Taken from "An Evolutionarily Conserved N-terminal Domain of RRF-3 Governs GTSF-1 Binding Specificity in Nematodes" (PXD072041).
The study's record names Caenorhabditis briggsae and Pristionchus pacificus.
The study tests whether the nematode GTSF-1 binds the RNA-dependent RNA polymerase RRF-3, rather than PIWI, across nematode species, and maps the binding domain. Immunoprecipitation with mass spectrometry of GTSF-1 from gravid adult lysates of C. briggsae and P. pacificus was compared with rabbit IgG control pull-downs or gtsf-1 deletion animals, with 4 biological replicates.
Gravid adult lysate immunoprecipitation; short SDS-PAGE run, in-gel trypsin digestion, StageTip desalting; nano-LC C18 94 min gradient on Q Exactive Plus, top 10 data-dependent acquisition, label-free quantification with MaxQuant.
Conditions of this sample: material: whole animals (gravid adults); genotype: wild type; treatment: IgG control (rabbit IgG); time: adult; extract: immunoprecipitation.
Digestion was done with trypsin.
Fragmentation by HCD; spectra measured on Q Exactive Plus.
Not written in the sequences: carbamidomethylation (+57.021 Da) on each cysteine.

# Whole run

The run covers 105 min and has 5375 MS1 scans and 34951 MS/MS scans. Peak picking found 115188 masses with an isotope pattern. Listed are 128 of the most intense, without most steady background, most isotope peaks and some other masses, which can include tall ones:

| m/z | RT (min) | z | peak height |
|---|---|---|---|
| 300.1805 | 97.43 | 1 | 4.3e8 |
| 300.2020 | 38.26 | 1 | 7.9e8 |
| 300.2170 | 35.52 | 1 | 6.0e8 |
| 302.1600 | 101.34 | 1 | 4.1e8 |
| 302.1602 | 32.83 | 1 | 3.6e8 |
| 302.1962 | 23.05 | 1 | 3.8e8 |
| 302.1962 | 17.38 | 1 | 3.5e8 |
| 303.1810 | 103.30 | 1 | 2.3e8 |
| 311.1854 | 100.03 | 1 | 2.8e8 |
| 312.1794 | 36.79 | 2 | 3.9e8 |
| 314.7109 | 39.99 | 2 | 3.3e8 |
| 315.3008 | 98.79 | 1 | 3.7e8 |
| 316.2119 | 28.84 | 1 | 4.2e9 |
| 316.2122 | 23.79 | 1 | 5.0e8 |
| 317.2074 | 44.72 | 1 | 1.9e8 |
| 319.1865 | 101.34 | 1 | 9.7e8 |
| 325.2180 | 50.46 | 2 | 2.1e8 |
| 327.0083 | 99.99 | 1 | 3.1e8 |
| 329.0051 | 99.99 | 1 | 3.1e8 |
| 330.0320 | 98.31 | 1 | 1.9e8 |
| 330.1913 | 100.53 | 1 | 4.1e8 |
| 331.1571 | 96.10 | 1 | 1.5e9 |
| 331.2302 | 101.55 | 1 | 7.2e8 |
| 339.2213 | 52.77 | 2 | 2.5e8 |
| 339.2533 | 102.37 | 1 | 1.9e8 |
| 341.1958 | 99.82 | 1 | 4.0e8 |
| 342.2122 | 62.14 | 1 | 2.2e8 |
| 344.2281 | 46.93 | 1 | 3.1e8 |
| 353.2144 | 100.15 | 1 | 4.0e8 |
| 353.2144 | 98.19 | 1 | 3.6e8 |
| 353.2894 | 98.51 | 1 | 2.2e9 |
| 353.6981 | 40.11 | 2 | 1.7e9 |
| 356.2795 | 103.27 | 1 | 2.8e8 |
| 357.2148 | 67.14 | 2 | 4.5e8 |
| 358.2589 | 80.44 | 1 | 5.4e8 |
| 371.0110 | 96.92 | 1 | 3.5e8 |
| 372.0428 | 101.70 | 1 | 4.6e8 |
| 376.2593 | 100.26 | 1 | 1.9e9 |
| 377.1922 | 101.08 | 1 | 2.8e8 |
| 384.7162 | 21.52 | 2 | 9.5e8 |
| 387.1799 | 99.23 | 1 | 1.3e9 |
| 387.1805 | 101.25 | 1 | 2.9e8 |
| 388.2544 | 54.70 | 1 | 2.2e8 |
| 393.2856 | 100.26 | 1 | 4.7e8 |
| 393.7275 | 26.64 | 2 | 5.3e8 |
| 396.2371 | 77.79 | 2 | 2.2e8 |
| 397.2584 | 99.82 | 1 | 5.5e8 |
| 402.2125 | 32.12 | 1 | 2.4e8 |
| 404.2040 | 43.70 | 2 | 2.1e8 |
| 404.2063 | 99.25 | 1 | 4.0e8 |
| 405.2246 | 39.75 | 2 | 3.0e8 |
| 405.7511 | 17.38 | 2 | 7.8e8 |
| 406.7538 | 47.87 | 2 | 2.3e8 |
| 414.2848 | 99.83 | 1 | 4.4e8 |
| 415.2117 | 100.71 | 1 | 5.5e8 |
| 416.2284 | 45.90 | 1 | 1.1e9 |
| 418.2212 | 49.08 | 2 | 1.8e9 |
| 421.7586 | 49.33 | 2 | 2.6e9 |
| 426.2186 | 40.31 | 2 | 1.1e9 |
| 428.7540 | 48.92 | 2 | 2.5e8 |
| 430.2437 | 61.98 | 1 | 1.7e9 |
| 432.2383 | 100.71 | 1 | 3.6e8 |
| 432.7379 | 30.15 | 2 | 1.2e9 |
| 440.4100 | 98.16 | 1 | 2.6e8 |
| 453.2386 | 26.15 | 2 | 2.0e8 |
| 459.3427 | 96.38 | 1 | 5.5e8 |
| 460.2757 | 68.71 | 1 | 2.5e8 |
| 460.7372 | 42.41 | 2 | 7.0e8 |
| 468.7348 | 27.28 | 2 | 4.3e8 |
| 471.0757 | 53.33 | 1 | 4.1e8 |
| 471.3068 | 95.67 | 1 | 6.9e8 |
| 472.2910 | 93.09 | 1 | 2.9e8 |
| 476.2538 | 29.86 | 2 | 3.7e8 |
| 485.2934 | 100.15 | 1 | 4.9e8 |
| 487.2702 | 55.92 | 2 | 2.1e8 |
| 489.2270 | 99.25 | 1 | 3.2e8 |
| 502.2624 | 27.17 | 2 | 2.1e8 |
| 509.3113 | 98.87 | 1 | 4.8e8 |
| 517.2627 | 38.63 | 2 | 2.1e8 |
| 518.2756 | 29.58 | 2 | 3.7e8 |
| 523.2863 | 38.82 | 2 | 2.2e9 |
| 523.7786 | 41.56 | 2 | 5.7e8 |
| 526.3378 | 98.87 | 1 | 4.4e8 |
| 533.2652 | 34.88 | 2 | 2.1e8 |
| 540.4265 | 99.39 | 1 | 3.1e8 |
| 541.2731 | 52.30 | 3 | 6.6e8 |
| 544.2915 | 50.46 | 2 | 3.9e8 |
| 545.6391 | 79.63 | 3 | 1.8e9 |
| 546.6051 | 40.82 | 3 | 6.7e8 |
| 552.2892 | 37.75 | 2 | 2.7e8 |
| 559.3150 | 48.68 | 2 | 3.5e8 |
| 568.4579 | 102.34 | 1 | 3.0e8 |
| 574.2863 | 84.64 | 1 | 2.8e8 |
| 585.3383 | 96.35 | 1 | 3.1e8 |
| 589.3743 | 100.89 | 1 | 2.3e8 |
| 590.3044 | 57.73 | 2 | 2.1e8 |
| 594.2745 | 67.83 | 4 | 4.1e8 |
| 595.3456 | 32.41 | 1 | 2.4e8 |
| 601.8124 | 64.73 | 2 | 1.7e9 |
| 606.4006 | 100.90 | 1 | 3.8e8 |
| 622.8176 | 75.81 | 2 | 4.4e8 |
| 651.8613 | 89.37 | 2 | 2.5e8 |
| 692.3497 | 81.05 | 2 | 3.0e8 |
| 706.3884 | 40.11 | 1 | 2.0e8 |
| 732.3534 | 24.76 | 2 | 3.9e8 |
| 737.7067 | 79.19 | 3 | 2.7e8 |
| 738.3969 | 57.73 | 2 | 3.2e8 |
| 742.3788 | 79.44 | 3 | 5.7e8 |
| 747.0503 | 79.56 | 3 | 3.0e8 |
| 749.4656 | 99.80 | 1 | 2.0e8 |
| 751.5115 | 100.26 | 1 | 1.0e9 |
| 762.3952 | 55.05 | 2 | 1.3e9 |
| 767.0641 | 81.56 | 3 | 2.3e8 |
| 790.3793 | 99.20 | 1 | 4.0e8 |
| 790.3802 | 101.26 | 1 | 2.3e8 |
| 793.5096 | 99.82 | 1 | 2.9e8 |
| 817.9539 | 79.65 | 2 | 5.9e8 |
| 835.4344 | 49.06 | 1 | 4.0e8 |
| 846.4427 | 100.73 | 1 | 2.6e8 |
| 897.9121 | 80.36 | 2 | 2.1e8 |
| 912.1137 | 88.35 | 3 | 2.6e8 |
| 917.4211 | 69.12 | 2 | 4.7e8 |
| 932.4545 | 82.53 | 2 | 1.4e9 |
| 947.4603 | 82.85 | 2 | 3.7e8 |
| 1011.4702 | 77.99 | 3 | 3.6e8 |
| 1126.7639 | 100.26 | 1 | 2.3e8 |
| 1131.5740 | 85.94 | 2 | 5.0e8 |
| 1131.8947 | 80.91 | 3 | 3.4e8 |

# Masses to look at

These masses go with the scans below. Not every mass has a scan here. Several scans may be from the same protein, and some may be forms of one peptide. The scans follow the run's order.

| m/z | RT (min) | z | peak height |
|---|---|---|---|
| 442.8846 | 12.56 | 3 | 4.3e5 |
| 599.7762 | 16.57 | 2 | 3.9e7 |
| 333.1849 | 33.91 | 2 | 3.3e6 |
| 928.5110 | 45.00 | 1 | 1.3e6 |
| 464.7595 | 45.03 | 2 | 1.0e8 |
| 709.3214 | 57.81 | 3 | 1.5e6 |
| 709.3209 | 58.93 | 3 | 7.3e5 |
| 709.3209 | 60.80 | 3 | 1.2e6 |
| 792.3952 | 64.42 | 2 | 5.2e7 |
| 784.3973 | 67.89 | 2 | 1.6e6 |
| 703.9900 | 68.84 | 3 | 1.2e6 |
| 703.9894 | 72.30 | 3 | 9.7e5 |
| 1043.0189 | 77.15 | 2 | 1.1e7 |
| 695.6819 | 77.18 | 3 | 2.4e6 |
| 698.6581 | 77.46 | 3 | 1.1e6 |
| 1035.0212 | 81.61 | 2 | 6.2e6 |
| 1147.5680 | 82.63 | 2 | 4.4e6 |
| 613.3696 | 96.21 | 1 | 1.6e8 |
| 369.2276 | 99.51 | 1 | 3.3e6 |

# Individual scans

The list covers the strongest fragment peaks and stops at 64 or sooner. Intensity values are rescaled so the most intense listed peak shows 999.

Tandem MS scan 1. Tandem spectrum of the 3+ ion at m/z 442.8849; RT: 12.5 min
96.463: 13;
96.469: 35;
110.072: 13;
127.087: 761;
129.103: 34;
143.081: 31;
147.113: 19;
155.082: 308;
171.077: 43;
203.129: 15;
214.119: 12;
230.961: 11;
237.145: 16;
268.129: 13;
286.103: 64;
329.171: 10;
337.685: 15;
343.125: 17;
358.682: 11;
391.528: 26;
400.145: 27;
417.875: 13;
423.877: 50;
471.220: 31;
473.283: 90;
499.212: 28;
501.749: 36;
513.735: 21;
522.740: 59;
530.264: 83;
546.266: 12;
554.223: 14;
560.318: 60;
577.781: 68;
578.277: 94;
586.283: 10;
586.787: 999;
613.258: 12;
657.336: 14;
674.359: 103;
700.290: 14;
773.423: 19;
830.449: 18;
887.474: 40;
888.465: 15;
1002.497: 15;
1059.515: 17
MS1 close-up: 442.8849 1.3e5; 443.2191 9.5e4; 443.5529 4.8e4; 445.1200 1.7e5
Putative IDs:
- GPP[Oxidation]GDGGVNSP[Oxidation]GRK (prob. 75%)
Explained peaks: 147.113 -> y1 +K; 473.283 -> y4 +P[Oxidation]GR; 237.145 -> y4 2+; 560.318 -> y5 +S; 674.359 -> y6 +N; 337.685 -> y6 2+; 773.423 -> y7 +V; 830.449 -> y8 +G; 887.474 -> y9 +G; 1002.497 -> y10 +D; 501.749 -> y10 2+; 1059.515 -> y11 +G; 530.264 -> y11 2+; 586.787 -> y12 2+ +P[Oxidation]; 391.528 -> y12 3+; 423.877 -> y13 3+ +P; 155.082 -> b2 +GP; 268.129 -> b3 +P[Oxidation]; 554.223 -> b7; 129.103 -> y1-H2O; 657.336 -> y6-NH3; 329.171 -> y6-NH3 2+; 577.781 -> y12-H2O 2+; 578.277 -> y12-NH3 2+; 127.087 -> a2; 143.081 -> internal P[Oxidation]G-CO; 171.077 -> internal P[Oxidation]G; 214.119 -> internal VN; 286.103 -> internal P[Oxidation]GD; 343.125 -> internal P[Oxidation]GDG; 400.145 -> internal P[Oxidation]GDGG; 499.212 -> internal P[Oxidation]GDGGV

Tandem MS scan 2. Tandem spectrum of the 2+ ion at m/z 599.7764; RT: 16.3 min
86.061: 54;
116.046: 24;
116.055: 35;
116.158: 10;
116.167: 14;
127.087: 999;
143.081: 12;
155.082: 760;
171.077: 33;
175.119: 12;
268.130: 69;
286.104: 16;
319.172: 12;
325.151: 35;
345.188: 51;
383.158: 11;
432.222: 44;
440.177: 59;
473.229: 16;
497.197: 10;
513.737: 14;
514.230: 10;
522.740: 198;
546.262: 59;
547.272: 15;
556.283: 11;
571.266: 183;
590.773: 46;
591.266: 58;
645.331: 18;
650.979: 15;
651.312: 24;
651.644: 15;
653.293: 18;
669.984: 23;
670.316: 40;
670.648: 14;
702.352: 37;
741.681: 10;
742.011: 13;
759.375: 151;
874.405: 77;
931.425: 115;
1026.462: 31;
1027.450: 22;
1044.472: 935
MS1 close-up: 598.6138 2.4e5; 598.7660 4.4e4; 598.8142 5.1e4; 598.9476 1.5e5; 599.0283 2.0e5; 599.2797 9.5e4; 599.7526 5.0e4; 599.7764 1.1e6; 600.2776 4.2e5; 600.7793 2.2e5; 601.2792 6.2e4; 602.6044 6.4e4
Putative IDs:
- GPP[Oxidation]GDGGVNSP[Oxidation]GR (prob. 75%)
Explained peaks: 175.119 -> y1 +R; 345.188 -> y3 +P[Oxidation]G; 432.222 -> y4 +S; 546.262 -> y5 +N; 645.331 -> y6 +V; 702.352 -> y7 +G; 759.375 -> y8 +G; 874.405 -> y9 +D; 931.425 -> y10 +G; 1044.472 -> y11 +P[Oxidation]; 522.740 -> y11 2+; 571.266 -> y12 2+ +P; 155.082 -> b2 +GP; 268.130 -> b3 +P[Oxidation]; 325.151 -> b4 +G; 440.177 -> b5 +D; 497.197 -> b6 +G; 653.293 -> b8 +GV; 1026.462 -> y11-H2O; 1027.450 -> y11-NH3; 513.737 -> y11-H2O 2+; 514.230 -> y11-NH3 2+; 127.087 -> a2; 590.773 -> precursor-H2O 2+; 591.266 -> precursor-NH3 2+; 143.081 -> internal P[Oxidation]G-CO; 171.077 -> internal P[Oxidation]G; 286.104 -> internal P[Oxidation]GD; 383.158 -> internal PP[Oxidation]GD

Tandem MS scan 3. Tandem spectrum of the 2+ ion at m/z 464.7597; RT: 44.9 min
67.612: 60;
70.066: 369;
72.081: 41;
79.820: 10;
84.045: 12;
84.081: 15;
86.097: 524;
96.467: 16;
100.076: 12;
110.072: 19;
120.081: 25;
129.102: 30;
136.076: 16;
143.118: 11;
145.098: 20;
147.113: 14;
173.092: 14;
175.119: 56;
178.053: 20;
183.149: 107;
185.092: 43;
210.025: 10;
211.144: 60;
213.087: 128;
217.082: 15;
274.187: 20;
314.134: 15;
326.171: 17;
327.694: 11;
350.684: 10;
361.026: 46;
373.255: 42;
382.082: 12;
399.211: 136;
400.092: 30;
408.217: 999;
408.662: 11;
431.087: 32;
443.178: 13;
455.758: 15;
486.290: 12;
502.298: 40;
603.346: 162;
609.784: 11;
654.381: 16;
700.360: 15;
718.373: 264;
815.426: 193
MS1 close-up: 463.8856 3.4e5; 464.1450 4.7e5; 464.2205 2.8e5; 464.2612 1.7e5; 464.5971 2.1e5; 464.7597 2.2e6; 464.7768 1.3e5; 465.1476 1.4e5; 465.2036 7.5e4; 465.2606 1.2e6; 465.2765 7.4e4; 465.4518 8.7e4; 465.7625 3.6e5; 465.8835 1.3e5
Putative IDs:
- LPDTEVVR (prob. 99%)
Explained peaks: 175.119 -> y1 +R; 274.187 -> y2 +V; 373.255 -> y3 +V; 502.298 -> y4 +E; 603.346 -> y5 +T; 718.373 -> y6 +D; 815.426 -> y7 +P; 408.217 -> y7 2+; 211.144 -> b2 +LP; 326.171 -> b3 +D; 700.360 -> y6-H2O; 350.684 -> y6-H2O 2+; 399.211 -> y7-H2O 2+; 183.149 -> a2; 455.758 -> precursor-H2O 2+; 185.092 -> internal PD-CO; 213.087 -> internal PD; 217.082 -> internal DT; 314.134 -> internal PDT; 443.178 -> internal PDTE; 70.066 -> P immonium; 72.081 -> V immonium; 84.045 -> E-H2O immonium; 86.097 -> L/I immonium

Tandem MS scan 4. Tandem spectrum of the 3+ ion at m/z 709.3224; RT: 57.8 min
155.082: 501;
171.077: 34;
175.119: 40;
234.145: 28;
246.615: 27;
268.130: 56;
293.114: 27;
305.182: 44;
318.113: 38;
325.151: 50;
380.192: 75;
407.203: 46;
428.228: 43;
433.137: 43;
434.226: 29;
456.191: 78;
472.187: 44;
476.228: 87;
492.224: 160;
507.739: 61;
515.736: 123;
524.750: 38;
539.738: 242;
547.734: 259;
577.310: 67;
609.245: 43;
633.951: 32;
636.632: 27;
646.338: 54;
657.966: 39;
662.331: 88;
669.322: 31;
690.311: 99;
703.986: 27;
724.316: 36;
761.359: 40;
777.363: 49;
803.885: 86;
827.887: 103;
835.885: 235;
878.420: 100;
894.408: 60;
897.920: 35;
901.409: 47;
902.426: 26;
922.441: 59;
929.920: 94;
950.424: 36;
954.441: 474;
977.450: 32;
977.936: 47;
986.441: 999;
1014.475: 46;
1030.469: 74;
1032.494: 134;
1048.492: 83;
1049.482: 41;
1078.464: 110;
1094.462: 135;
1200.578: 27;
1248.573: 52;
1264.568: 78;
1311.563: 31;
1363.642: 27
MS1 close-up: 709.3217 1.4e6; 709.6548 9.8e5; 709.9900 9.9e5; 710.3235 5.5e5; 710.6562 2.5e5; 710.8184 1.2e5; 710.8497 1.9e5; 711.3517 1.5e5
Putative IDs:
- GPP[Oxidation]GMP[Oxidation]GHVGLP[Oxidation]GM[Oxidation]DGLP[Oxidation]GM[Oxidation]R (prob. 40%)
Explained peaks: 175.119 -> y1 +R; 492.224 -> y4 +P[Oxidation]GM[Oxidation]; 246.615 -> y4 2+; 662.331 -> y6 +GL; 777.363 -> y7 +D; 1094.462 -> y10 +P[Oxidation]GM[Oxidation]; 547.734 -> y10 2+; 1264.568 -> y12 +GL; 1363.642 -> y13 +V; 835.885 -> y16 2+ +P[Oxidation]GH; 901.409 -> y17 2+ +M; 929.920 -> y18 2+ +G; 986.441 -> y19 2+ +P[Oxidation]; 657.966 -> y19 3+; 690.311 -> y20 3+ +P; 155.082 -> b2 +GP; 268.130 -> b3 +P[Oxidation]; 325.151 -> b4 +G; 456.191 -> b5 +M; 1032.494 -> b11; 428.228 -> y4-CH4SO; 1030.469 -> y10-CH4SO; 515.736 -> y10-CH4SO 2+; 803.885 -> y16-CH4SO 2+; 897.920 -> y18-CH4SO 2+; 954.441 -> y19-CH4SO 2+; 977.936 -> y19-NH3 2+; 1014.475 -> b11-H2O; 171.077 -> internal P[Oxidation]G; 318.113 -> internal P[Oxidation]GM[Oxidation]; 407.203 -> internal P[Oxidation]GHV; 433.137 -> internal P[Oxidation]GM[Oxidation]D; 472.187 -> internal P[Oxidation]GMP[Oxidation]G; 577.310 -> internal P[Oxidation]GHVGL; 609.245 -> internal P[Oxidation]GMP[Oxidation]GH

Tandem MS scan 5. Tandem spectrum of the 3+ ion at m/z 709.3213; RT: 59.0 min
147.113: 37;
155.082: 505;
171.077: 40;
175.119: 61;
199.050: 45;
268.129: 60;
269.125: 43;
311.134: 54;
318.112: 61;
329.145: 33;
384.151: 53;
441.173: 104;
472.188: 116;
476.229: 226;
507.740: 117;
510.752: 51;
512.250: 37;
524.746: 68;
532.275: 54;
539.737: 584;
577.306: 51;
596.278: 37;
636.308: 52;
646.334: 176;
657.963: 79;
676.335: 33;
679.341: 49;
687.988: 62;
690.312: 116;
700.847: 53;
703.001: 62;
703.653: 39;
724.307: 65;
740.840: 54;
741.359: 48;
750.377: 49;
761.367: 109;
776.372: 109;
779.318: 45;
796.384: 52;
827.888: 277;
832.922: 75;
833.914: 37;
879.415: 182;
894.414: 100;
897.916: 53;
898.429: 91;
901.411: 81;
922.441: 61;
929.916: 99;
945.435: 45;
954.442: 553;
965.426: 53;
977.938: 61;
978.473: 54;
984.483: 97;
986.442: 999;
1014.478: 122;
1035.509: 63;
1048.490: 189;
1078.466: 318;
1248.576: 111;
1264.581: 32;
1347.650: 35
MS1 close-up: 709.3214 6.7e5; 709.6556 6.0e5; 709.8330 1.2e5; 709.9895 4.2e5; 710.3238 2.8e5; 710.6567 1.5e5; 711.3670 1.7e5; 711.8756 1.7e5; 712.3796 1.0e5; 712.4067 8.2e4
Putative IDs:
- GPP[Oxidation]GM[Oxidation]P[Oxidation]GHVGLP[Oxidation]GM[Oxidation]DGLP[Oxidation]GMR (prob. 65%)
- GPP[Oxidation]GM[Oxidation]P[Oxidation]GHVGLP[Oxidation]GM[Oxidation]DGLPGM[Oxidation]R (prob. 10%)
Same sequence; the site is what is uncertain.
Explained peaks (top candidate): 175.119 -> y1 +R; 476.229 -> y4 +P[Oxidation]GM; 646.334 -> y6 +GL; 761.367 -> y7 +D; 965.426 -> y9 +GM[Oxidation]; 1078.466 -> y10 +P[Oxidation]; 539.737 -> y10 2+; 596.278 -> y11 2+ +L; 1248.576 -> y12 +G; 1347.650 -> y13 +V; 827.888 -> y16 2+ +P[Oxidation]GH; 901.411 -> y17 2+ +M[Oxidation]; 929.916 -> y18 2+ +G; 986.442 -> y19 2+ +P[Oxidation]; 657.963 -> y19 3+; 690.312 -> y20 3+ +P; 155.082 -> b2 +GP; 268.129 -> b3 +P[Oxidation]; 472.188 -> b5 +GM[Oxidation]; 779.318 -> b8 +P[Oxidation]GH; 1048.490 -> b11 +VGL; 524.746 -> b11 2+; 507.740 -> y10-CH4SO 2+; 897.916 -> y18-CH4SO 2+; 954.442 -> y19-CH4SO 2+; 687.988 -> precursor-CH4SO 3+; 703.653 -> precursor-NH3 3+; 171.077 -> internal P[Oxidation]G; 318.112 -> internal P[Oxidation]GM[Oxidation]; 577.306 -> internal P[Oxidation]GHVGL

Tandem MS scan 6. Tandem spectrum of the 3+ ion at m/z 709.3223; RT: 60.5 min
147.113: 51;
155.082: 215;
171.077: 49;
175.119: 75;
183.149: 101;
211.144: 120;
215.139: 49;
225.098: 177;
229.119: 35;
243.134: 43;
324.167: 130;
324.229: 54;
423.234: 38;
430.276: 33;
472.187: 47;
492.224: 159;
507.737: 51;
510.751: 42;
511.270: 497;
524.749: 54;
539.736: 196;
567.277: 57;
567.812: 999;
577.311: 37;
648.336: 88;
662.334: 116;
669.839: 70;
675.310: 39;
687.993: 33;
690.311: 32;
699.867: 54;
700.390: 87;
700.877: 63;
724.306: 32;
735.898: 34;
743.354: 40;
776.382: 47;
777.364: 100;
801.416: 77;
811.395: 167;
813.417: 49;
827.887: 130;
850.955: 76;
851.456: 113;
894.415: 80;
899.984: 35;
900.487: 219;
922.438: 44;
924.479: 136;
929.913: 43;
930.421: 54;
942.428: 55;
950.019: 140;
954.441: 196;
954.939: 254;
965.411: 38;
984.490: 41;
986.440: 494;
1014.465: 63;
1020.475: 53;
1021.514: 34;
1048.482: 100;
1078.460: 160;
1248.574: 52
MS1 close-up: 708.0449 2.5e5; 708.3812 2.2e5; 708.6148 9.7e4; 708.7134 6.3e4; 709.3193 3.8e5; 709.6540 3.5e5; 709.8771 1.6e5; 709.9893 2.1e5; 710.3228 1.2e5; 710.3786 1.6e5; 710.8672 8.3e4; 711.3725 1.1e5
Putative IDs:
- GPP[Oxidation]GM[Oxidation]P[Oxidation]GHVGLP[Oxidation]GMDGLP[Oxidation]GM[Oxidation]R (prob. 35%)
Explained peaks: 175.119 -> y1 +R; 492.224 -> y4 +P[Oxidation]GM[Oxidation]; 662.334 -> y6 +GL; 777.364 -> y7 +D; 965.411 -> y9 +GM; 1078.460 -> y10 +P[Oxidation]; 539.736 -> y10 2+; 1248.574 -> y12 +GL; 827.887 -> y16 2+; 929.913 -> y18 2+ +GM[Oxidation]; 986.440 -> y19 2+ +P[Oxidation]; 690.311 -> y20 3+ +P; 155.082 -> b2 +GP; 472.187 -> b5 +P[Oxidation]GM[Oxidation]; 1048.482 -> b11; 524.749 -> b11 2+; 675.310 -> b14 2+ +P[Oxidation]GM; 1014.465 -> y10-CH4SO; 507.737 -> y10-CH4SO 2+; 954.441 -> y19-CH4SO 2+; 984.490 -> b11-CH4SO; 577.311 -> internal P[Oxidation]GHVGL; 930.421 -> y18 2+ M+1; 954.939 -> y19-CH4SO 2+ M+1

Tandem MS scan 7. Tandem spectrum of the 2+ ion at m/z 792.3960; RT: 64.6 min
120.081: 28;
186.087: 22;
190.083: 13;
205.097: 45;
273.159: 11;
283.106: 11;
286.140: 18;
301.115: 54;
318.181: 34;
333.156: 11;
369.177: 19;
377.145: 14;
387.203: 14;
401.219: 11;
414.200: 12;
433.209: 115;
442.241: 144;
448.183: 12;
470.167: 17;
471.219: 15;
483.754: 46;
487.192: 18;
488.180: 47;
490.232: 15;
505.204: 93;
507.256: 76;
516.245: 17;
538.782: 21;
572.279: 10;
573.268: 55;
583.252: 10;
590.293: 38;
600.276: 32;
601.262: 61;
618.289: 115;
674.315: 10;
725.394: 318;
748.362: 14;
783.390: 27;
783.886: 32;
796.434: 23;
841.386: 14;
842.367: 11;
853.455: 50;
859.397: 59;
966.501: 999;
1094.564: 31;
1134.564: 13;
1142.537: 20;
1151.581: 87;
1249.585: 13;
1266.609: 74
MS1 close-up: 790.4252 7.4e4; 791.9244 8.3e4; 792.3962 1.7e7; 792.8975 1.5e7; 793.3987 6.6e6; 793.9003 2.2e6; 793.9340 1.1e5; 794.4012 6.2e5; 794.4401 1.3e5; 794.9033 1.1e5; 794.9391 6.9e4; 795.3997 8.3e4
Putative IDs:
- FGIDGQP[Oxidation]GAP[Oxidation]GLP[Oxidation]GPR (prob. 70%)
Explained peaks: 442.241 -> y4; 725.394 -> y7 +P[Oxidation]GL; 796.434 -> y8 +A; 853.455 -> y9 +G; 966.501 -> y10 +P[Oxidation]; 483.754 -> y10 2+; 1094.564 -> y11 +Q; 1151.581 -> y12 +G; 1266.609 -> y13 +D; 205.097 -> b2 +FG; 318.181 -> b3 +I; 433.209 -> b4 +D; 490.232 -> b5 +G; 618.289 -> b6 +Q; 859.397 -> b9 +P[Oxidation]GA; 1134.564 -> y12-NH3; 1249.585 -> y13-NH3; 600.276 -> b6-H2O; 601.262 -> b6-NH3; 841.386 -> b9-H2O; 842.367 -> b9-NH3; 590.293 -> a6; 783.390 -> precursor-H2O 2+; 783.886 -> precursor-NH3 2+; 186.087 -> internal GQ; 286.140 -> internal GID; 301.115 -> internal DGQ; 414.200 -> internal IDGQ; 120.081 -> F immonium

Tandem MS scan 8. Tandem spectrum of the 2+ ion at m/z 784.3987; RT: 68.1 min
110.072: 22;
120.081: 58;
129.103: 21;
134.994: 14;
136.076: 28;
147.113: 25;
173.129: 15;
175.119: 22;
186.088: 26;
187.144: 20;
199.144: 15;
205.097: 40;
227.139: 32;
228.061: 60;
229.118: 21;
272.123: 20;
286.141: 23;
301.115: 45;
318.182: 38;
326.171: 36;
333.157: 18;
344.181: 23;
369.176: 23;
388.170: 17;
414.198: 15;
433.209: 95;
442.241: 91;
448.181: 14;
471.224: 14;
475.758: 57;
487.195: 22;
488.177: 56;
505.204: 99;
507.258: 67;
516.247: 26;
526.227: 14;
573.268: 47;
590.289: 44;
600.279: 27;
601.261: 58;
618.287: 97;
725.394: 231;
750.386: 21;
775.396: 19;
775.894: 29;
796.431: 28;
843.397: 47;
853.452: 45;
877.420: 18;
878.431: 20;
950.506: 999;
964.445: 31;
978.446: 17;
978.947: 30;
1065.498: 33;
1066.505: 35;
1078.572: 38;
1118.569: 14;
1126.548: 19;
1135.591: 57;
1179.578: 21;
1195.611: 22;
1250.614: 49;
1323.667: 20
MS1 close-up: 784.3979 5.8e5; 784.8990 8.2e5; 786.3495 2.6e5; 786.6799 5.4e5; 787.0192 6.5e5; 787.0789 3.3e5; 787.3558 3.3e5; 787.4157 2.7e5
Putative IDs:
- FGIDGQPGAP[Oxidation]GLP[Oxidation]GPR (prob. 65%)
Explained peaks: 175.119 -> y1 +R; 442.241 -> y4 +P[Oxidation]GP; 725.394 -> y7 +P[Oxidation]GL; 796.431 -> y8 +A; 853.452 -> y9 +G; 950.506 -> y10 +P; 475.758 -> y10 2+; 1078.572 -> y11 +Q; 1135.591 -> y12 +G; 1250.614 -> y13 +D; 205.097 -> b2 +FG; 318.182 -> b3 +I; 433.209 -> b4 +D; 618.287 -> b6 +GQ; 843.397 -> b9 +PGA; 1126.548 -> b12 +P[Oxidation]GL; 1118.569 -> y12-NH3; 600.279 -> b6-H2O; 601.261 -> b6-NH3; 775.396 -> precursor-H2O 2+; 186.088 -> internal GQ; 199.144 -> internal LP[Oxidation]-CO; 227.139 -> internal LP[Oxidation]; 229.118 -> internal ID; 286.141 -> internal GID; 301.115 -> internal DGQ; 414.198 -> internal IDGQ; 120.081 -> F immonium; 775.894 -> precursor-H2O 2+ M+1

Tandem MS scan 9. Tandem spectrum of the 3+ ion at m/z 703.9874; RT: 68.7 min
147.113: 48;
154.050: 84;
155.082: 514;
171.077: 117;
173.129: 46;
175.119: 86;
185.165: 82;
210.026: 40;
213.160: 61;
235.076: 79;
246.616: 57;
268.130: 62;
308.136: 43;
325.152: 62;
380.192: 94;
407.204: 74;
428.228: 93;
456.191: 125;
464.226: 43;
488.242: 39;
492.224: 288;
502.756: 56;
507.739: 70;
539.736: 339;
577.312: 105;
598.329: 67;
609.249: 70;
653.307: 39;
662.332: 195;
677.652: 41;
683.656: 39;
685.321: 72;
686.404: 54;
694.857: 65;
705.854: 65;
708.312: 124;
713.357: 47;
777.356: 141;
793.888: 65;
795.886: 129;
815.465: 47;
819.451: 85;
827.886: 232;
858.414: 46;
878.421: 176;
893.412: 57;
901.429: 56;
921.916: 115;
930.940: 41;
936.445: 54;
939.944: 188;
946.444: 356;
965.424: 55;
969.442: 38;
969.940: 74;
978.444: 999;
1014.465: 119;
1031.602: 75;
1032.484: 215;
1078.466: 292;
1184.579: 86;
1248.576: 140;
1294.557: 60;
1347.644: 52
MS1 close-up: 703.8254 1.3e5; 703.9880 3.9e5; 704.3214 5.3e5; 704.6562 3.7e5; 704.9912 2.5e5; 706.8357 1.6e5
Putative IDs:
- GPP[Oxidation]GMP[Oxidation]GHVGLP[Oxidation]GMDGLP[Oxidation]GM[Oxidation]R (prob. 75%)
Explained peaks: 175.119 -> y1 +R; 492.224 -> y4 +P[Oxidation]GM[Oxidation]; 246.616 -> y4 2+; 662.332 -> y6 +GL; 777.356 -> y7 +D; 965.424 -> y9 +GM; 1078.466 -> y10 +P[Oxidation]; 539.736 -> y10 2+; 1248.576 -> y12 +GL; 1347.644 -> y13 +V; 827.886 -> y16 2+ +P[Oxidation]GH; 893.412 -> y17 2+ +M; 921.916 -> y18 2+ +G; 978.444 -> y19 2+ +P[Oxidation]; 155.082 -> b2 +GP; 268.130 -> b3 +P[Oxidation]; 325.152 -> b4 +G; 456.191 -> b5 +M; 1032.484 -> b11; 428.228 -> y4-CH4SO; 598.329 -> y6-CH4SO; 713.357 -> y7-CH4SO; 1014.465 -> y10-CH4SO; 507.739 -> y10-CH4SO 2+; 1184.579 -> y12-CH4SO; 795.886 -> y16-CH4SO 2+; 946.444 -> y19-CH4SO 2+; 969.442 -> y19-H2O 2+; 969.940 -> y19-NH3 2+; 171.077 -> internal P[Oxidation]G; 308.136 -> internal P[Oxidation]GH; 407.204 -> internal P[Oxidation]GHV; 464.226 -> internal P[Oxidation]GHVG; 577.312 -> internal P[Oxidation]GHVGL; 609.249 -> internal P[Oxidation]GMP[Oxidation]GH

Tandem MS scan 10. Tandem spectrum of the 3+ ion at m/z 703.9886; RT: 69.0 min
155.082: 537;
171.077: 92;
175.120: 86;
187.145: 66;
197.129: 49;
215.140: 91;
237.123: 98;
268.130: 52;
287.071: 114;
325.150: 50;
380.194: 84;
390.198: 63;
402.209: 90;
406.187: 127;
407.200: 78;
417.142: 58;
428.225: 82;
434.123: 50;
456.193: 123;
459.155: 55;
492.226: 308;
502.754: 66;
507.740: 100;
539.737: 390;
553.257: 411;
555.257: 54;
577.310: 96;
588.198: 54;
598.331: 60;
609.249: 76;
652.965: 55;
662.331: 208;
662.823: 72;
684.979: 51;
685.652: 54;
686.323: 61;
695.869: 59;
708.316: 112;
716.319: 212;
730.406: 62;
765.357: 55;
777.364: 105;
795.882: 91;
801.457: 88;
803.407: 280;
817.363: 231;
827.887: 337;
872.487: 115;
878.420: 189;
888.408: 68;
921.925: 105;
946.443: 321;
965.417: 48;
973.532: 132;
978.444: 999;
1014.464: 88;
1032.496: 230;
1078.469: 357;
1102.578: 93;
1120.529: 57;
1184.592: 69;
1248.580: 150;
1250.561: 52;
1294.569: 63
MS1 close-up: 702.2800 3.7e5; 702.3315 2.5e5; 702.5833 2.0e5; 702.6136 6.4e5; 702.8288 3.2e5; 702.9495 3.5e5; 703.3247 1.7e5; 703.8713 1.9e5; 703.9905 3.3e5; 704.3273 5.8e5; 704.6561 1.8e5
Putative IDs:
- GPP[Oxidation]GMP[Oxidation]GHVGLP[Oxidation]GMDGLP[Oxidation]GM[Oxidation]R (prob. 70%)
Explained peaks: 175.120 -> y1 +R; 492.226 -> y4 +P[Oxidation]GM[Oxidation]; 662.331 -> y6 +GL; 777.364 -> y7 +D; 965.417 -> y9 +GM; 1078.469 -> y10 +P[Oxidation]; 539.737 -> y10 2+; 1248.580 -> y12 +GL; 827.887 -> y16 2+; 921.925 -> y18 2+ +GM; 978.444 -> y19 2+ +P[Oxidation]; 684.979 -> y20 3+ +P; 155.082 -> b2 +GP; 268.130 -> b3 +P[Oxidation]; 325.150 -> b4 +G; 456.193 -> b5 +M; 1032.496 -> b11; 428.225 -> y4-CH4SO; 598.331 -> y6-CH4SO; 1014.464 -> y10-CH4SO; 507.740 -> y10-CH4SO 2+; 946.443 -> y19-CH4SO 2+; 171.077 -> internal P[Oxidation]G; 417.142 -> internal P[Oxidation]GMD; 577.310 -> internal P[Oxidation]GHVGL; 609.249 -> internal P[Oxidation]GMP[Oxidation]GH

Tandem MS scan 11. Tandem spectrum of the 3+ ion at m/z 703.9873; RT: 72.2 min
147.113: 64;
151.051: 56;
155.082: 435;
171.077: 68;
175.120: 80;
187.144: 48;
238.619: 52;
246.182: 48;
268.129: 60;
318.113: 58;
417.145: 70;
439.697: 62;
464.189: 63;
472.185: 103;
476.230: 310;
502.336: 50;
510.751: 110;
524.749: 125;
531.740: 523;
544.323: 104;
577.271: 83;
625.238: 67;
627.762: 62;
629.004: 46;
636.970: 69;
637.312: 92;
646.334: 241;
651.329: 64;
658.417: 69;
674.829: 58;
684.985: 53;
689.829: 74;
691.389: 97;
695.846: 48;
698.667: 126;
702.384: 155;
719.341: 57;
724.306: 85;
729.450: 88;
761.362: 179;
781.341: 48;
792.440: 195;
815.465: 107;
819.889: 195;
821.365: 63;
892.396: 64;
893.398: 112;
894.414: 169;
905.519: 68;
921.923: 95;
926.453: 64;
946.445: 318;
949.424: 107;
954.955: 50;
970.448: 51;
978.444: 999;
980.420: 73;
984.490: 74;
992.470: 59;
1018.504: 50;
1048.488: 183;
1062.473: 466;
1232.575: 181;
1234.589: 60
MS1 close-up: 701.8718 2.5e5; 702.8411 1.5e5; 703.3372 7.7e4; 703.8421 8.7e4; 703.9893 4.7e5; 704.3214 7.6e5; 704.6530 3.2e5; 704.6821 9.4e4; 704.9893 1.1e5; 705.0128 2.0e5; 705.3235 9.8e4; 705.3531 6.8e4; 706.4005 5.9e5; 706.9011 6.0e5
Putative IDs:
- GPP[Oxidation]GM[Oxidation]P[Oxidation]GHVGLP[Oxidation]GMDGLP[Oxidation]GMR (prob. 65%)
- GPP[Oxidation]GM[Oxidation]P[Oxidation]GHVGLP[Oxidation]GMDGLPGM[Oxidation]R (prob. 10%)
Same sequence; the site is what is uncertain.
Explained peaks (top candidate): 175.120 -> y1 +R; 476.230 -> y4 +P[Oxidation]GM; 238.619 -> y4 2+; 646.334 -> y6 +GL; 761.362 -> y7 +D; 892.396 -> y8 +M; 949.424 -> y9 +G; 1062.473 -> y10 +P[Oxidation]; 531.740 -> y10 2+; 1232.575 -> y12 +GL; 819.889 -> y16 2+; 921.923 -> y18 2+ +GM[Oxidation]; 978.444 -> y19 2+ +P[Oxidation]; 684.985 -> y20 3+ +P; 155.082 -> b2 +GP; 268.129 -> b3 +P[Oxidation]; 472.185 -> b5 +GM[Oxidation]; 439.697 -> b9 2+; 1048.488 -> b11 +GL; 524.749 -> b11 2+; 946.445 -> y19-CH4SO 2+; 984.490 -> b11-CH4SO; 171.077 -> internal P[Oxidation]G; 318.113 -> internal P[Oxidation]GM[Oxidation]; 417.145 -> internal P[Oxidation]GMD; 625.238 -> internal P[Oxidation]GM[Oxidation]P[Oxidation]GH

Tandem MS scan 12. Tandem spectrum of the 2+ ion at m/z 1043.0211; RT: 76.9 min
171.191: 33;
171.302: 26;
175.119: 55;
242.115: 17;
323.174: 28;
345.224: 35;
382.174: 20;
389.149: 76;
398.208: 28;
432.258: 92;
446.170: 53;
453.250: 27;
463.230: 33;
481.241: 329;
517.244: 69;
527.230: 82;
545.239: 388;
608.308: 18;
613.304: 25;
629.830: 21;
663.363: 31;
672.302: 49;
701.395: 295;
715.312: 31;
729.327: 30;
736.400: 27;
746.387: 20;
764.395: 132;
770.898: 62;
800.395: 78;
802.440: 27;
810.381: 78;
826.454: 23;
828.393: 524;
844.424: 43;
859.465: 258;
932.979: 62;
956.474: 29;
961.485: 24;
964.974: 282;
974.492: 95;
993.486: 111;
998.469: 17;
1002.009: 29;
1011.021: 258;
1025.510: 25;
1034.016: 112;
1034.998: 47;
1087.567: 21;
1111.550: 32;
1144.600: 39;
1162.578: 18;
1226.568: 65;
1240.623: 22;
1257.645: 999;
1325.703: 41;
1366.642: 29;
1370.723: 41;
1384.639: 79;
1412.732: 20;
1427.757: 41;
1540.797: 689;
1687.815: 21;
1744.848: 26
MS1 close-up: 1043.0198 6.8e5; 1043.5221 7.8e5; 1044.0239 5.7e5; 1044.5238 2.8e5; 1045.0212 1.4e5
Putative IDs:
- VGPSGM[Oxidation]P[Oxidation]GLP[Oxidation]GLDGTP[Oxidation]GVSGLR (prob. 75%)
Explained peaks: 175.119 -> y1 +R; 345.224 -> y3 +GL; 432.258 -> y4 +S; 701.395 -> y7 +P[Oxidation]GV; 802.440 -> y8 +T; 859.465 -> y9 +G; 974.492 -> y10 +D; 1087.567 -> y11 +L; 1144.600 -> y12 +G; 1257.645 -> y13 +P[Oxidation]; 1370.723 -> y14 +L; 1427.757 -> y15 +G; 1540.797 -> y16 +P[Oxidation]; 770.898 -> y16 2+; 1687.815 -> y17 +M[Oxidation]; 844.424 -> y17 2+; 1744.848 -> y18 +G; 964.974 -> y20 2+ +PS; 993.486 -> y21 2+ +G; 398.208 -> b5; 545.239 -> b6 +M[Oxidation]; 715.312 -> b8 +P[Oxidation]G; 828.393 -> b9 +L; 998.469 -> b11 +P[Oxidation]G; 1111.550 -> b12 +L; 1226.568 -> b13 +D; 1384.639 -> b15 +GT; 956.474 -> y10-H2O; 1240.623 -> y13-NH3; 932.979 -> y20-CH4SO 2+; 961.485 -> y21-CH4SO 2+; 323.174 -> b4-H2O; 481.241 -> b6-CH4SO; 527.230 -> b6-H2O; 764.395 -> b9-CH4SO; 810.381 -> b9-H2O; 1162.578 -> b13-CH4SO; 1366.642 -> b15-H2O; 517.244 -> a6; 800.395 -> a9; 1011.021 -> precursor-CH4SO 2+; 1034.016 -> precursor-H2O 2+; 242.115 -> internal GPS; 389.149 -> internal PSGM[Oxidation]

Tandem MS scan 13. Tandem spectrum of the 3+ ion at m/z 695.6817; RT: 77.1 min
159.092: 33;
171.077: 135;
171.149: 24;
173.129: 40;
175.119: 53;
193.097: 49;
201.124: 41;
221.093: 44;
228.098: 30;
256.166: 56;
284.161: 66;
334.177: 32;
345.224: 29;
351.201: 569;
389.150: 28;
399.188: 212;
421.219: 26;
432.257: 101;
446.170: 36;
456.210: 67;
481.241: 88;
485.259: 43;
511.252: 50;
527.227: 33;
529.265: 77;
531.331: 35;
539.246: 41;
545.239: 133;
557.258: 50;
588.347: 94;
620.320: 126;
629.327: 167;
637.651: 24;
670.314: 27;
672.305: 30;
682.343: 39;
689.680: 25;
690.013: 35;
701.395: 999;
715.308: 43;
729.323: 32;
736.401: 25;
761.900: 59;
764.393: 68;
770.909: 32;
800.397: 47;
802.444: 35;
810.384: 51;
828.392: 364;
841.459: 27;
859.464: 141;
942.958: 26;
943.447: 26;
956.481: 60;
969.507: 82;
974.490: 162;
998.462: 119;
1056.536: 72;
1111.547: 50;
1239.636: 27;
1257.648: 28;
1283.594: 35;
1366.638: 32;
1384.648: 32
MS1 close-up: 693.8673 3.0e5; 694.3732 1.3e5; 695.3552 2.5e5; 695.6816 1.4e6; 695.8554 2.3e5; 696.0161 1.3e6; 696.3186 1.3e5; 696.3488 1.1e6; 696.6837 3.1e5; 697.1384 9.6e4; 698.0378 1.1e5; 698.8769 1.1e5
Putative IDs:
- VGPSGM[Oxidation]P[Oxidation]GLP[Oxidation]GLDGTP[Oxidation]GVSGLR (prob. 50%)
- VGP[Oxidation]SGMP[Oxidation]GLP[Oxidation]GLDGTP[Oxidation]GVSGLR (prob. 25%)
Same sequence; the site is what is uncertain.
Explained peaks (top candidate): 175.119 -> y1 +R; 345.224 -> y3 +GL; 432.257 -> y4 +S; 531.331 -> y5 +V; 588.347 -> y6 +G; 701.395 -> y7 +P[Oxidation]; 351.201 -> y7 2+; 802.444 -> y8 +T; 859.464 -> y9 +G; 974.490 -> y10 +D; 1257.648 -> y13 +P[Oxidation]GL; 629.327 -> y13 2+; 770.909 -> y16 2+ +P[Oxidation]GL; 545.239 -> b6; 715.308 -> b8 +P[Oxidation]G; 828.392 -> b9 +L; 998.462 -> b11 +P[Oxidation]G; 1111.547 -> b12 +L; 1283.594 -> b14 +DG; 1384.648 -> b15 +T; 841.459 -> y9-H2O; 956.481 -> y10-H2O; 1239.636 -> y13-H2O; 620.320 -> y13-H2O 2+; 761.900 -> y16-H2O 2+; 481.241 -> b6-CH4SO; 527.227 -> b6-H2O; 764.393 -> b9-CH4SO; 810.384 -> b9-H2O; 1366.638 -> b15-H2O; 800.397 -> a9; 689.680 -> precursor-H2O 3+; 690.013 -> precursor-NH3 3+; 171.077 -> internal P[Oxidation]G; 284.161 -> internal P[Oxidation]GL; 389.150 -> internal PSGM[Oxidation]; 399.188 -> internal P[Oxidation]GLD; 456.210 -> internal P[Oxidation]GLDG; 557.258 -> internal P[Oxidation]GLDGT

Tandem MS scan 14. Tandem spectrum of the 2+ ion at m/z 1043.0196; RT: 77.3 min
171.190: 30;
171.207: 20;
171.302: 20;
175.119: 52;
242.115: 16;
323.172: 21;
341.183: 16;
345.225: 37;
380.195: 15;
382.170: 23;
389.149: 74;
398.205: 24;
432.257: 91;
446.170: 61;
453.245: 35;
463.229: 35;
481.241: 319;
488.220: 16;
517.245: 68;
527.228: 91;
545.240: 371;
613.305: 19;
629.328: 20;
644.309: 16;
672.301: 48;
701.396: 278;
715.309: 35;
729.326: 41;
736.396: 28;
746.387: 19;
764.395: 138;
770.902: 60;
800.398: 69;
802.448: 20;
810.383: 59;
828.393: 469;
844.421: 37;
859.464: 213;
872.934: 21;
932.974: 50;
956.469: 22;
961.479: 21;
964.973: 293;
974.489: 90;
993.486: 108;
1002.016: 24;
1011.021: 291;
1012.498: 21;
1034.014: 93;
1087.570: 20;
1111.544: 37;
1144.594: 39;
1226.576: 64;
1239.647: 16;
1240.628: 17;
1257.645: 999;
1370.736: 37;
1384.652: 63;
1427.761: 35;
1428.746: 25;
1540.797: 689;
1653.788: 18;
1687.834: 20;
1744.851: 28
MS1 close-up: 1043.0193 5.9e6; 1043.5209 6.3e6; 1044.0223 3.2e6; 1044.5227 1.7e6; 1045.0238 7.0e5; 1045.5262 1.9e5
Putative IDs:
- VGPSGM[Oxidation]P[Oxidation]GLP[Oxidation]GLDGTP[Oxidation]GVSGLR (prob. 75%)
Explained peaks: 175.119 -> y1 +R; 345.225 -> y3 +GL; 432.257 -> y4 +S; 701.396 -> y7 +P[Oxidation]GV; 802.448 -> y8 +T; 859.464 -> y9 +G; 974.489 -> y10 +D; 1087.570 -> y11 +L; 1144.594 -> y12 +G; 1257.645 -> y13 +P[Oxidation]; 629.328 -> y13 2+; 1370.736 -> y14 +L; 1427.761 -> y15 +G; 1540.797 -> y16 +P[Oxidation]; 770.902 -> y16 2+; 1687.834 -> y17 +M[Oxidation]; 844.421 -> y17 2+; 1744.851 -> y18 +G; 872.934 -> y18 2+; 964.973 -> y20 2+ +PS; 993.486 -> y21 2+ +G; 341.183 -> b4; 398.205 -> b5 +G; 545.240 -> b6 +M[Oxidation]; 715.309 -> b8 +P[Oxidation]G; 828.393 -> b9 +L; 1111.544 -> b12 +P[Oxidation]GL; 1226.576 -> b13 +D; 1384.652 -> b15 +GT; 1653.788 -> b18 +P[Oxidation]GV; 1239.647 -> y13-H2O; 1240.628 -> y13-NH3; 932.974 -> y20-CH4SO 2+; 323.172 -> b4-H2O; 380.195 -> b5-H2O; 481.241 -> b6-CH4SO; 527.228 -> b6-H2O; 764.395 -> b9-CH4SO; 810.383 -> b9-H2O; 517.245 -> a6; 800.398 -> a9; 1011.021 -> precursor-CH4SO 2+; 1034.014 -> precursor-H2O 2+; 242.115 -> internal GPS; 389.149 -> internal PSGM[Oxidation]

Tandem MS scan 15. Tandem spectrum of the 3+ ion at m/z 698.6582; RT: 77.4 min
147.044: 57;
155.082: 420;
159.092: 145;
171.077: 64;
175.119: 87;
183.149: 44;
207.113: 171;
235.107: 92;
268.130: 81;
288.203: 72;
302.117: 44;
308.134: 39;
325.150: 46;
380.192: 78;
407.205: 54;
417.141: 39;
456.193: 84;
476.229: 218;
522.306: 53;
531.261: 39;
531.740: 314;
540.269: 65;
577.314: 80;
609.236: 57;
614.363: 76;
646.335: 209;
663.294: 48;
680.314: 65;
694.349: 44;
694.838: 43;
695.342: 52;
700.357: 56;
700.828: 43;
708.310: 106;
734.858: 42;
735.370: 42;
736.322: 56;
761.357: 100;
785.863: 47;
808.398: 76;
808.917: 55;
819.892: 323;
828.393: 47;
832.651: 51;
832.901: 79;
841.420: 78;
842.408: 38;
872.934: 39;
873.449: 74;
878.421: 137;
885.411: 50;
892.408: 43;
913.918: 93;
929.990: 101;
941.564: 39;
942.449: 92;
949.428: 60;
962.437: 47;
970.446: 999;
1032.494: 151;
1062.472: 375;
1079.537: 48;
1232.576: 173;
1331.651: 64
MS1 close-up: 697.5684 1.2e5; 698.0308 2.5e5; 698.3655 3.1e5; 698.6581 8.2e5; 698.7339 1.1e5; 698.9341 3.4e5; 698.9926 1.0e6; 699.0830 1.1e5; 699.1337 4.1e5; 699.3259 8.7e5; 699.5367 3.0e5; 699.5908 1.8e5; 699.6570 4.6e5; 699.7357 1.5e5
Putative IDs:
- GPP[Oxidation]GMP[Oxidation]GHVGLP[Oxidation]GMDGLP[Oxidation]GMR (prob. 65%)
- GPP[Oxidation]GMP[Oxidation]GHVGLP[Oxidation]GMDGLPGM[Oxidation]R (prob. 10%)
Same sequence; the site is what is uncertain.
Explained peaks (top candidate): 175.119 -> y1 +R; 476.229 -> y4 +P[Oxidation]GM; 646.335 -> y6 +GL; 761.357 -> y7 +D; 892.408 -> y8 +M; 949.428 -> y9 +G; 1062.472 -> y10 +P[Oxidation]; 531.740 -> y10 2+; 1232.576 -> y12 +GL; 1331.651 -> y13 +V; 734.858 -> y14 2+ +H; 819.892 -> y16 2+ +P[Oxidation]G; 885.411 -> y17 2+ +M; 913.918 -> y18 2+ +G; 970.446 -> y19 2+ +P[Oxidation]; 155.082 -> b2 +GP; 268.130 -> b3 +P[Oxidation]; 325.150 -> b4 +G; 456.193 -> b5 +M; 1032.494 -> b11; 171.077 -> internal P[Oxidation]G; 302.117 -> internal P[Oxidation]GM; 308.134 -> internal P[Oxidation]GH; 407.205 -> internal P[Oxidation]GHV; 577.314 -> internal P[Oxidation]GHVGL

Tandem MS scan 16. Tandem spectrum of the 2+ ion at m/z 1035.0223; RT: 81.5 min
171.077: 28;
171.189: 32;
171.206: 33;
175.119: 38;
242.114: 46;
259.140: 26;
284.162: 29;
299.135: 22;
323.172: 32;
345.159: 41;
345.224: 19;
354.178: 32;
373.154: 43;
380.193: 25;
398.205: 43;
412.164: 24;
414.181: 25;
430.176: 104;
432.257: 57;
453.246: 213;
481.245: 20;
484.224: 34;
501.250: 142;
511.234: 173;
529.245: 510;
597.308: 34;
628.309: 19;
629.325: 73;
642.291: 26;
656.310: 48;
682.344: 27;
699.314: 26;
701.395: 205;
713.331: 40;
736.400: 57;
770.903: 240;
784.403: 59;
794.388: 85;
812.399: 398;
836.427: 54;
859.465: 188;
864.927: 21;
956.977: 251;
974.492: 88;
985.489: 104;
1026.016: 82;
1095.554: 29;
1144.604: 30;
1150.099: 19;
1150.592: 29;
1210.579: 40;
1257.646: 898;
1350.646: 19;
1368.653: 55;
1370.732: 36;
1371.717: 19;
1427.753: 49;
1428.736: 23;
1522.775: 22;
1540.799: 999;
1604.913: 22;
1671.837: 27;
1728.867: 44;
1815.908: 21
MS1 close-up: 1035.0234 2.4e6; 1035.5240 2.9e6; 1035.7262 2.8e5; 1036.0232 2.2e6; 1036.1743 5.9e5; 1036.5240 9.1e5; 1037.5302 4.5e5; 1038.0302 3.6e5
Putative IDs:
- VGPSGMP[Oxidation]GLP[Oxidation]GLDGTP[Oxidation]GVSGLR (prob. 75%)
Explained peaks: 175.119 -> y1 +R; 345.224 -> y3 +GL; 432.257 -> y4 +S; 701.395 -> y7 +P[Oxidation]GV; 859.465 -> y9 +GT; 974.492 -> y10 +D; 1144.604 -> y12 +GL; 1257.646 -> y13 +P[Oxidation]; 629.325 -> y13 2+; 1370.732 -> y14 +L; 1427.753 -> y15 +G; 1540.799 -> y16 +P[Oxidation]; 770.903 -> y16 2+; 1671.837 -> y17 +M; 836.427 -> y17 2+; 1728.867 -> y18 +G; 864.927 -> y18 2+; 1815.908 -> y19 +S; 956.977 -> y20 2+ +P; 985.489 -> y21 2+ +G; 398.205 -> b5; 529.245 -> b6 +M; 642.291 -> b7 +P[Oxidation]; 699.314 -> b8 +G; 812.399 -> b9 +L; 1095.554 -> b12 +P[Oxidation]GL; 1210.579 -> b13 +D; 1368.653 -> b15 +GT; 323.172 -> b4-H2O; 380.193 -> b5-H2O; 511.234 -> b6-H2O; 794.388 -> b9-H2O; 1350.646 -> b15-H2O; 501.250 -> a6; 784.403 -> a9; 1026.016 -> precursor-H2O 2+; 171.077 -> internal P[Oxidation]G; 242.114 -> internal GPS; 284.162 -> internal P[Oxidation]GL; 299.135 -> internal GPSG; 373.154 -> internal PSGM

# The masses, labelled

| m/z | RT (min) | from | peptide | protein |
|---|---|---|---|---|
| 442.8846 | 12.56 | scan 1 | GPP[Oxidation]GDGGVNSP[Oxidation]GRK (uncertain) | Emb-9 (A0A2A6BQ56), if the peptide is right |
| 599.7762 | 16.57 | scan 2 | GPP[Oxidation]GDGGVNSP[Oxidation]GR (uncertain) | Emb-9 (A0A2A6BQ56), if the peptide is right |
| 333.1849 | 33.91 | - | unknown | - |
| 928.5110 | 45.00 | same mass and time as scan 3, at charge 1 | LPDTEVVR | Emb-9 (A0A2A6BQ56) |
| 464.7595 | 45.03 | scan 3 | LPDTEVVR | Emb-9 (A0A2A6BQ56) |
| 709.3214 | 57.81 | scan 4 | GPP[Oxidation]GMP[Oxidation]GHVGLP[Oxidation]GM[Oxidation]DGLP[Oxidation]GM[Oxidation]R (only a guess) | Emb-9 (A0A2A6BQ56), if the peptide is right |
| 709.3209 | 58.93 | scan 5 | GPP[Oxidation]GM[Oxidation]P[Oxidation]GHVGLP[Oxidation]GM[Oxidation]DGLP[Oxidation]GMR (uncertain) | Emb-9 (A0A2A6BQ56), if the peptide is right |
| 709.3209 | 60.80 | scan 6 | GPP[Oxidation]GM[Oxidation]P[Oxidation]GHVGLP[Oxidation]GMDGLP[Oxidation]GM[Oxidation]R (only a guess) | Emb-9 (A0A2A6BQ56), if the peptide is right |
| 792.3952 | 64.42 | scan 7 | FGIDGQP[Oxidation]GAP[Oxidation]GLP[Oxidation]GPR (uncertain) | Emb-9 (A0A2A6BQ56), if the peptide is right |
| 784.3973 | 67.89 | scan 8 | FGIDGQPGAP[Oxidation]GLP[Oxidation]GPR (uncertain) | Emb-9 (A0A2A6BQ56), if the peptide is right |
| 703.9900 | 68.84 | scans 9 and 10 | GPP[Oxidation]GMP[Oxidation]GHVGLP[Oxidation]GMDGLP[Oxidation]GM[Oxidation]R (uncertain) | Emb-9 (A0A2A6BQ56), if the peptide is right |
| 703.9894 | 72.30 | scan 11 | GPP[Oxidation]GM[Oxidation]P[Oxidation]GHVGLP[Oxidation]GMDGLP[Oxidation]GMR (uncertain) | Emb-9 (A0A2A6BQ56), if the peptide is right |
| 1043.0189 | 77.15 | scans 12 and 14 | VGPSGM[Oxidation]P[Oxidation]GLP[Oxidation]GLDGTP[Oxidation]GVSGLR (uncertain) | Emb-9 (A0A2A6BQ56), if the peptide is right |
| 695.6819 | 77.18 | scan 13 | VGPSGM[Oxidation]P[Oxidation]GLP[Oxidation]GLDGTP[Oxidation]GVSGLR (only a guess) | Emb-9 (A0A2A6BQ56), if the peptide is right |
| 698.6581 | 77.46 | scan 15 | GPP[Oxidation]GMP[Oxidation]GHVGLP[Oxidation]GMDGLP[Oxidation]GMR (uncertain) | Emb-9 (A0A2A6BQ56), if the peptide is right |
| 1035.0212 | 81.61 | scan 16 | VGPSGMP[Oxidation]GLP[Oxidation]GLDGTP[Oxidation]GVSGLR (uncertain) | Emb-9 (A0A2A6BQ56), if the peptide is right |
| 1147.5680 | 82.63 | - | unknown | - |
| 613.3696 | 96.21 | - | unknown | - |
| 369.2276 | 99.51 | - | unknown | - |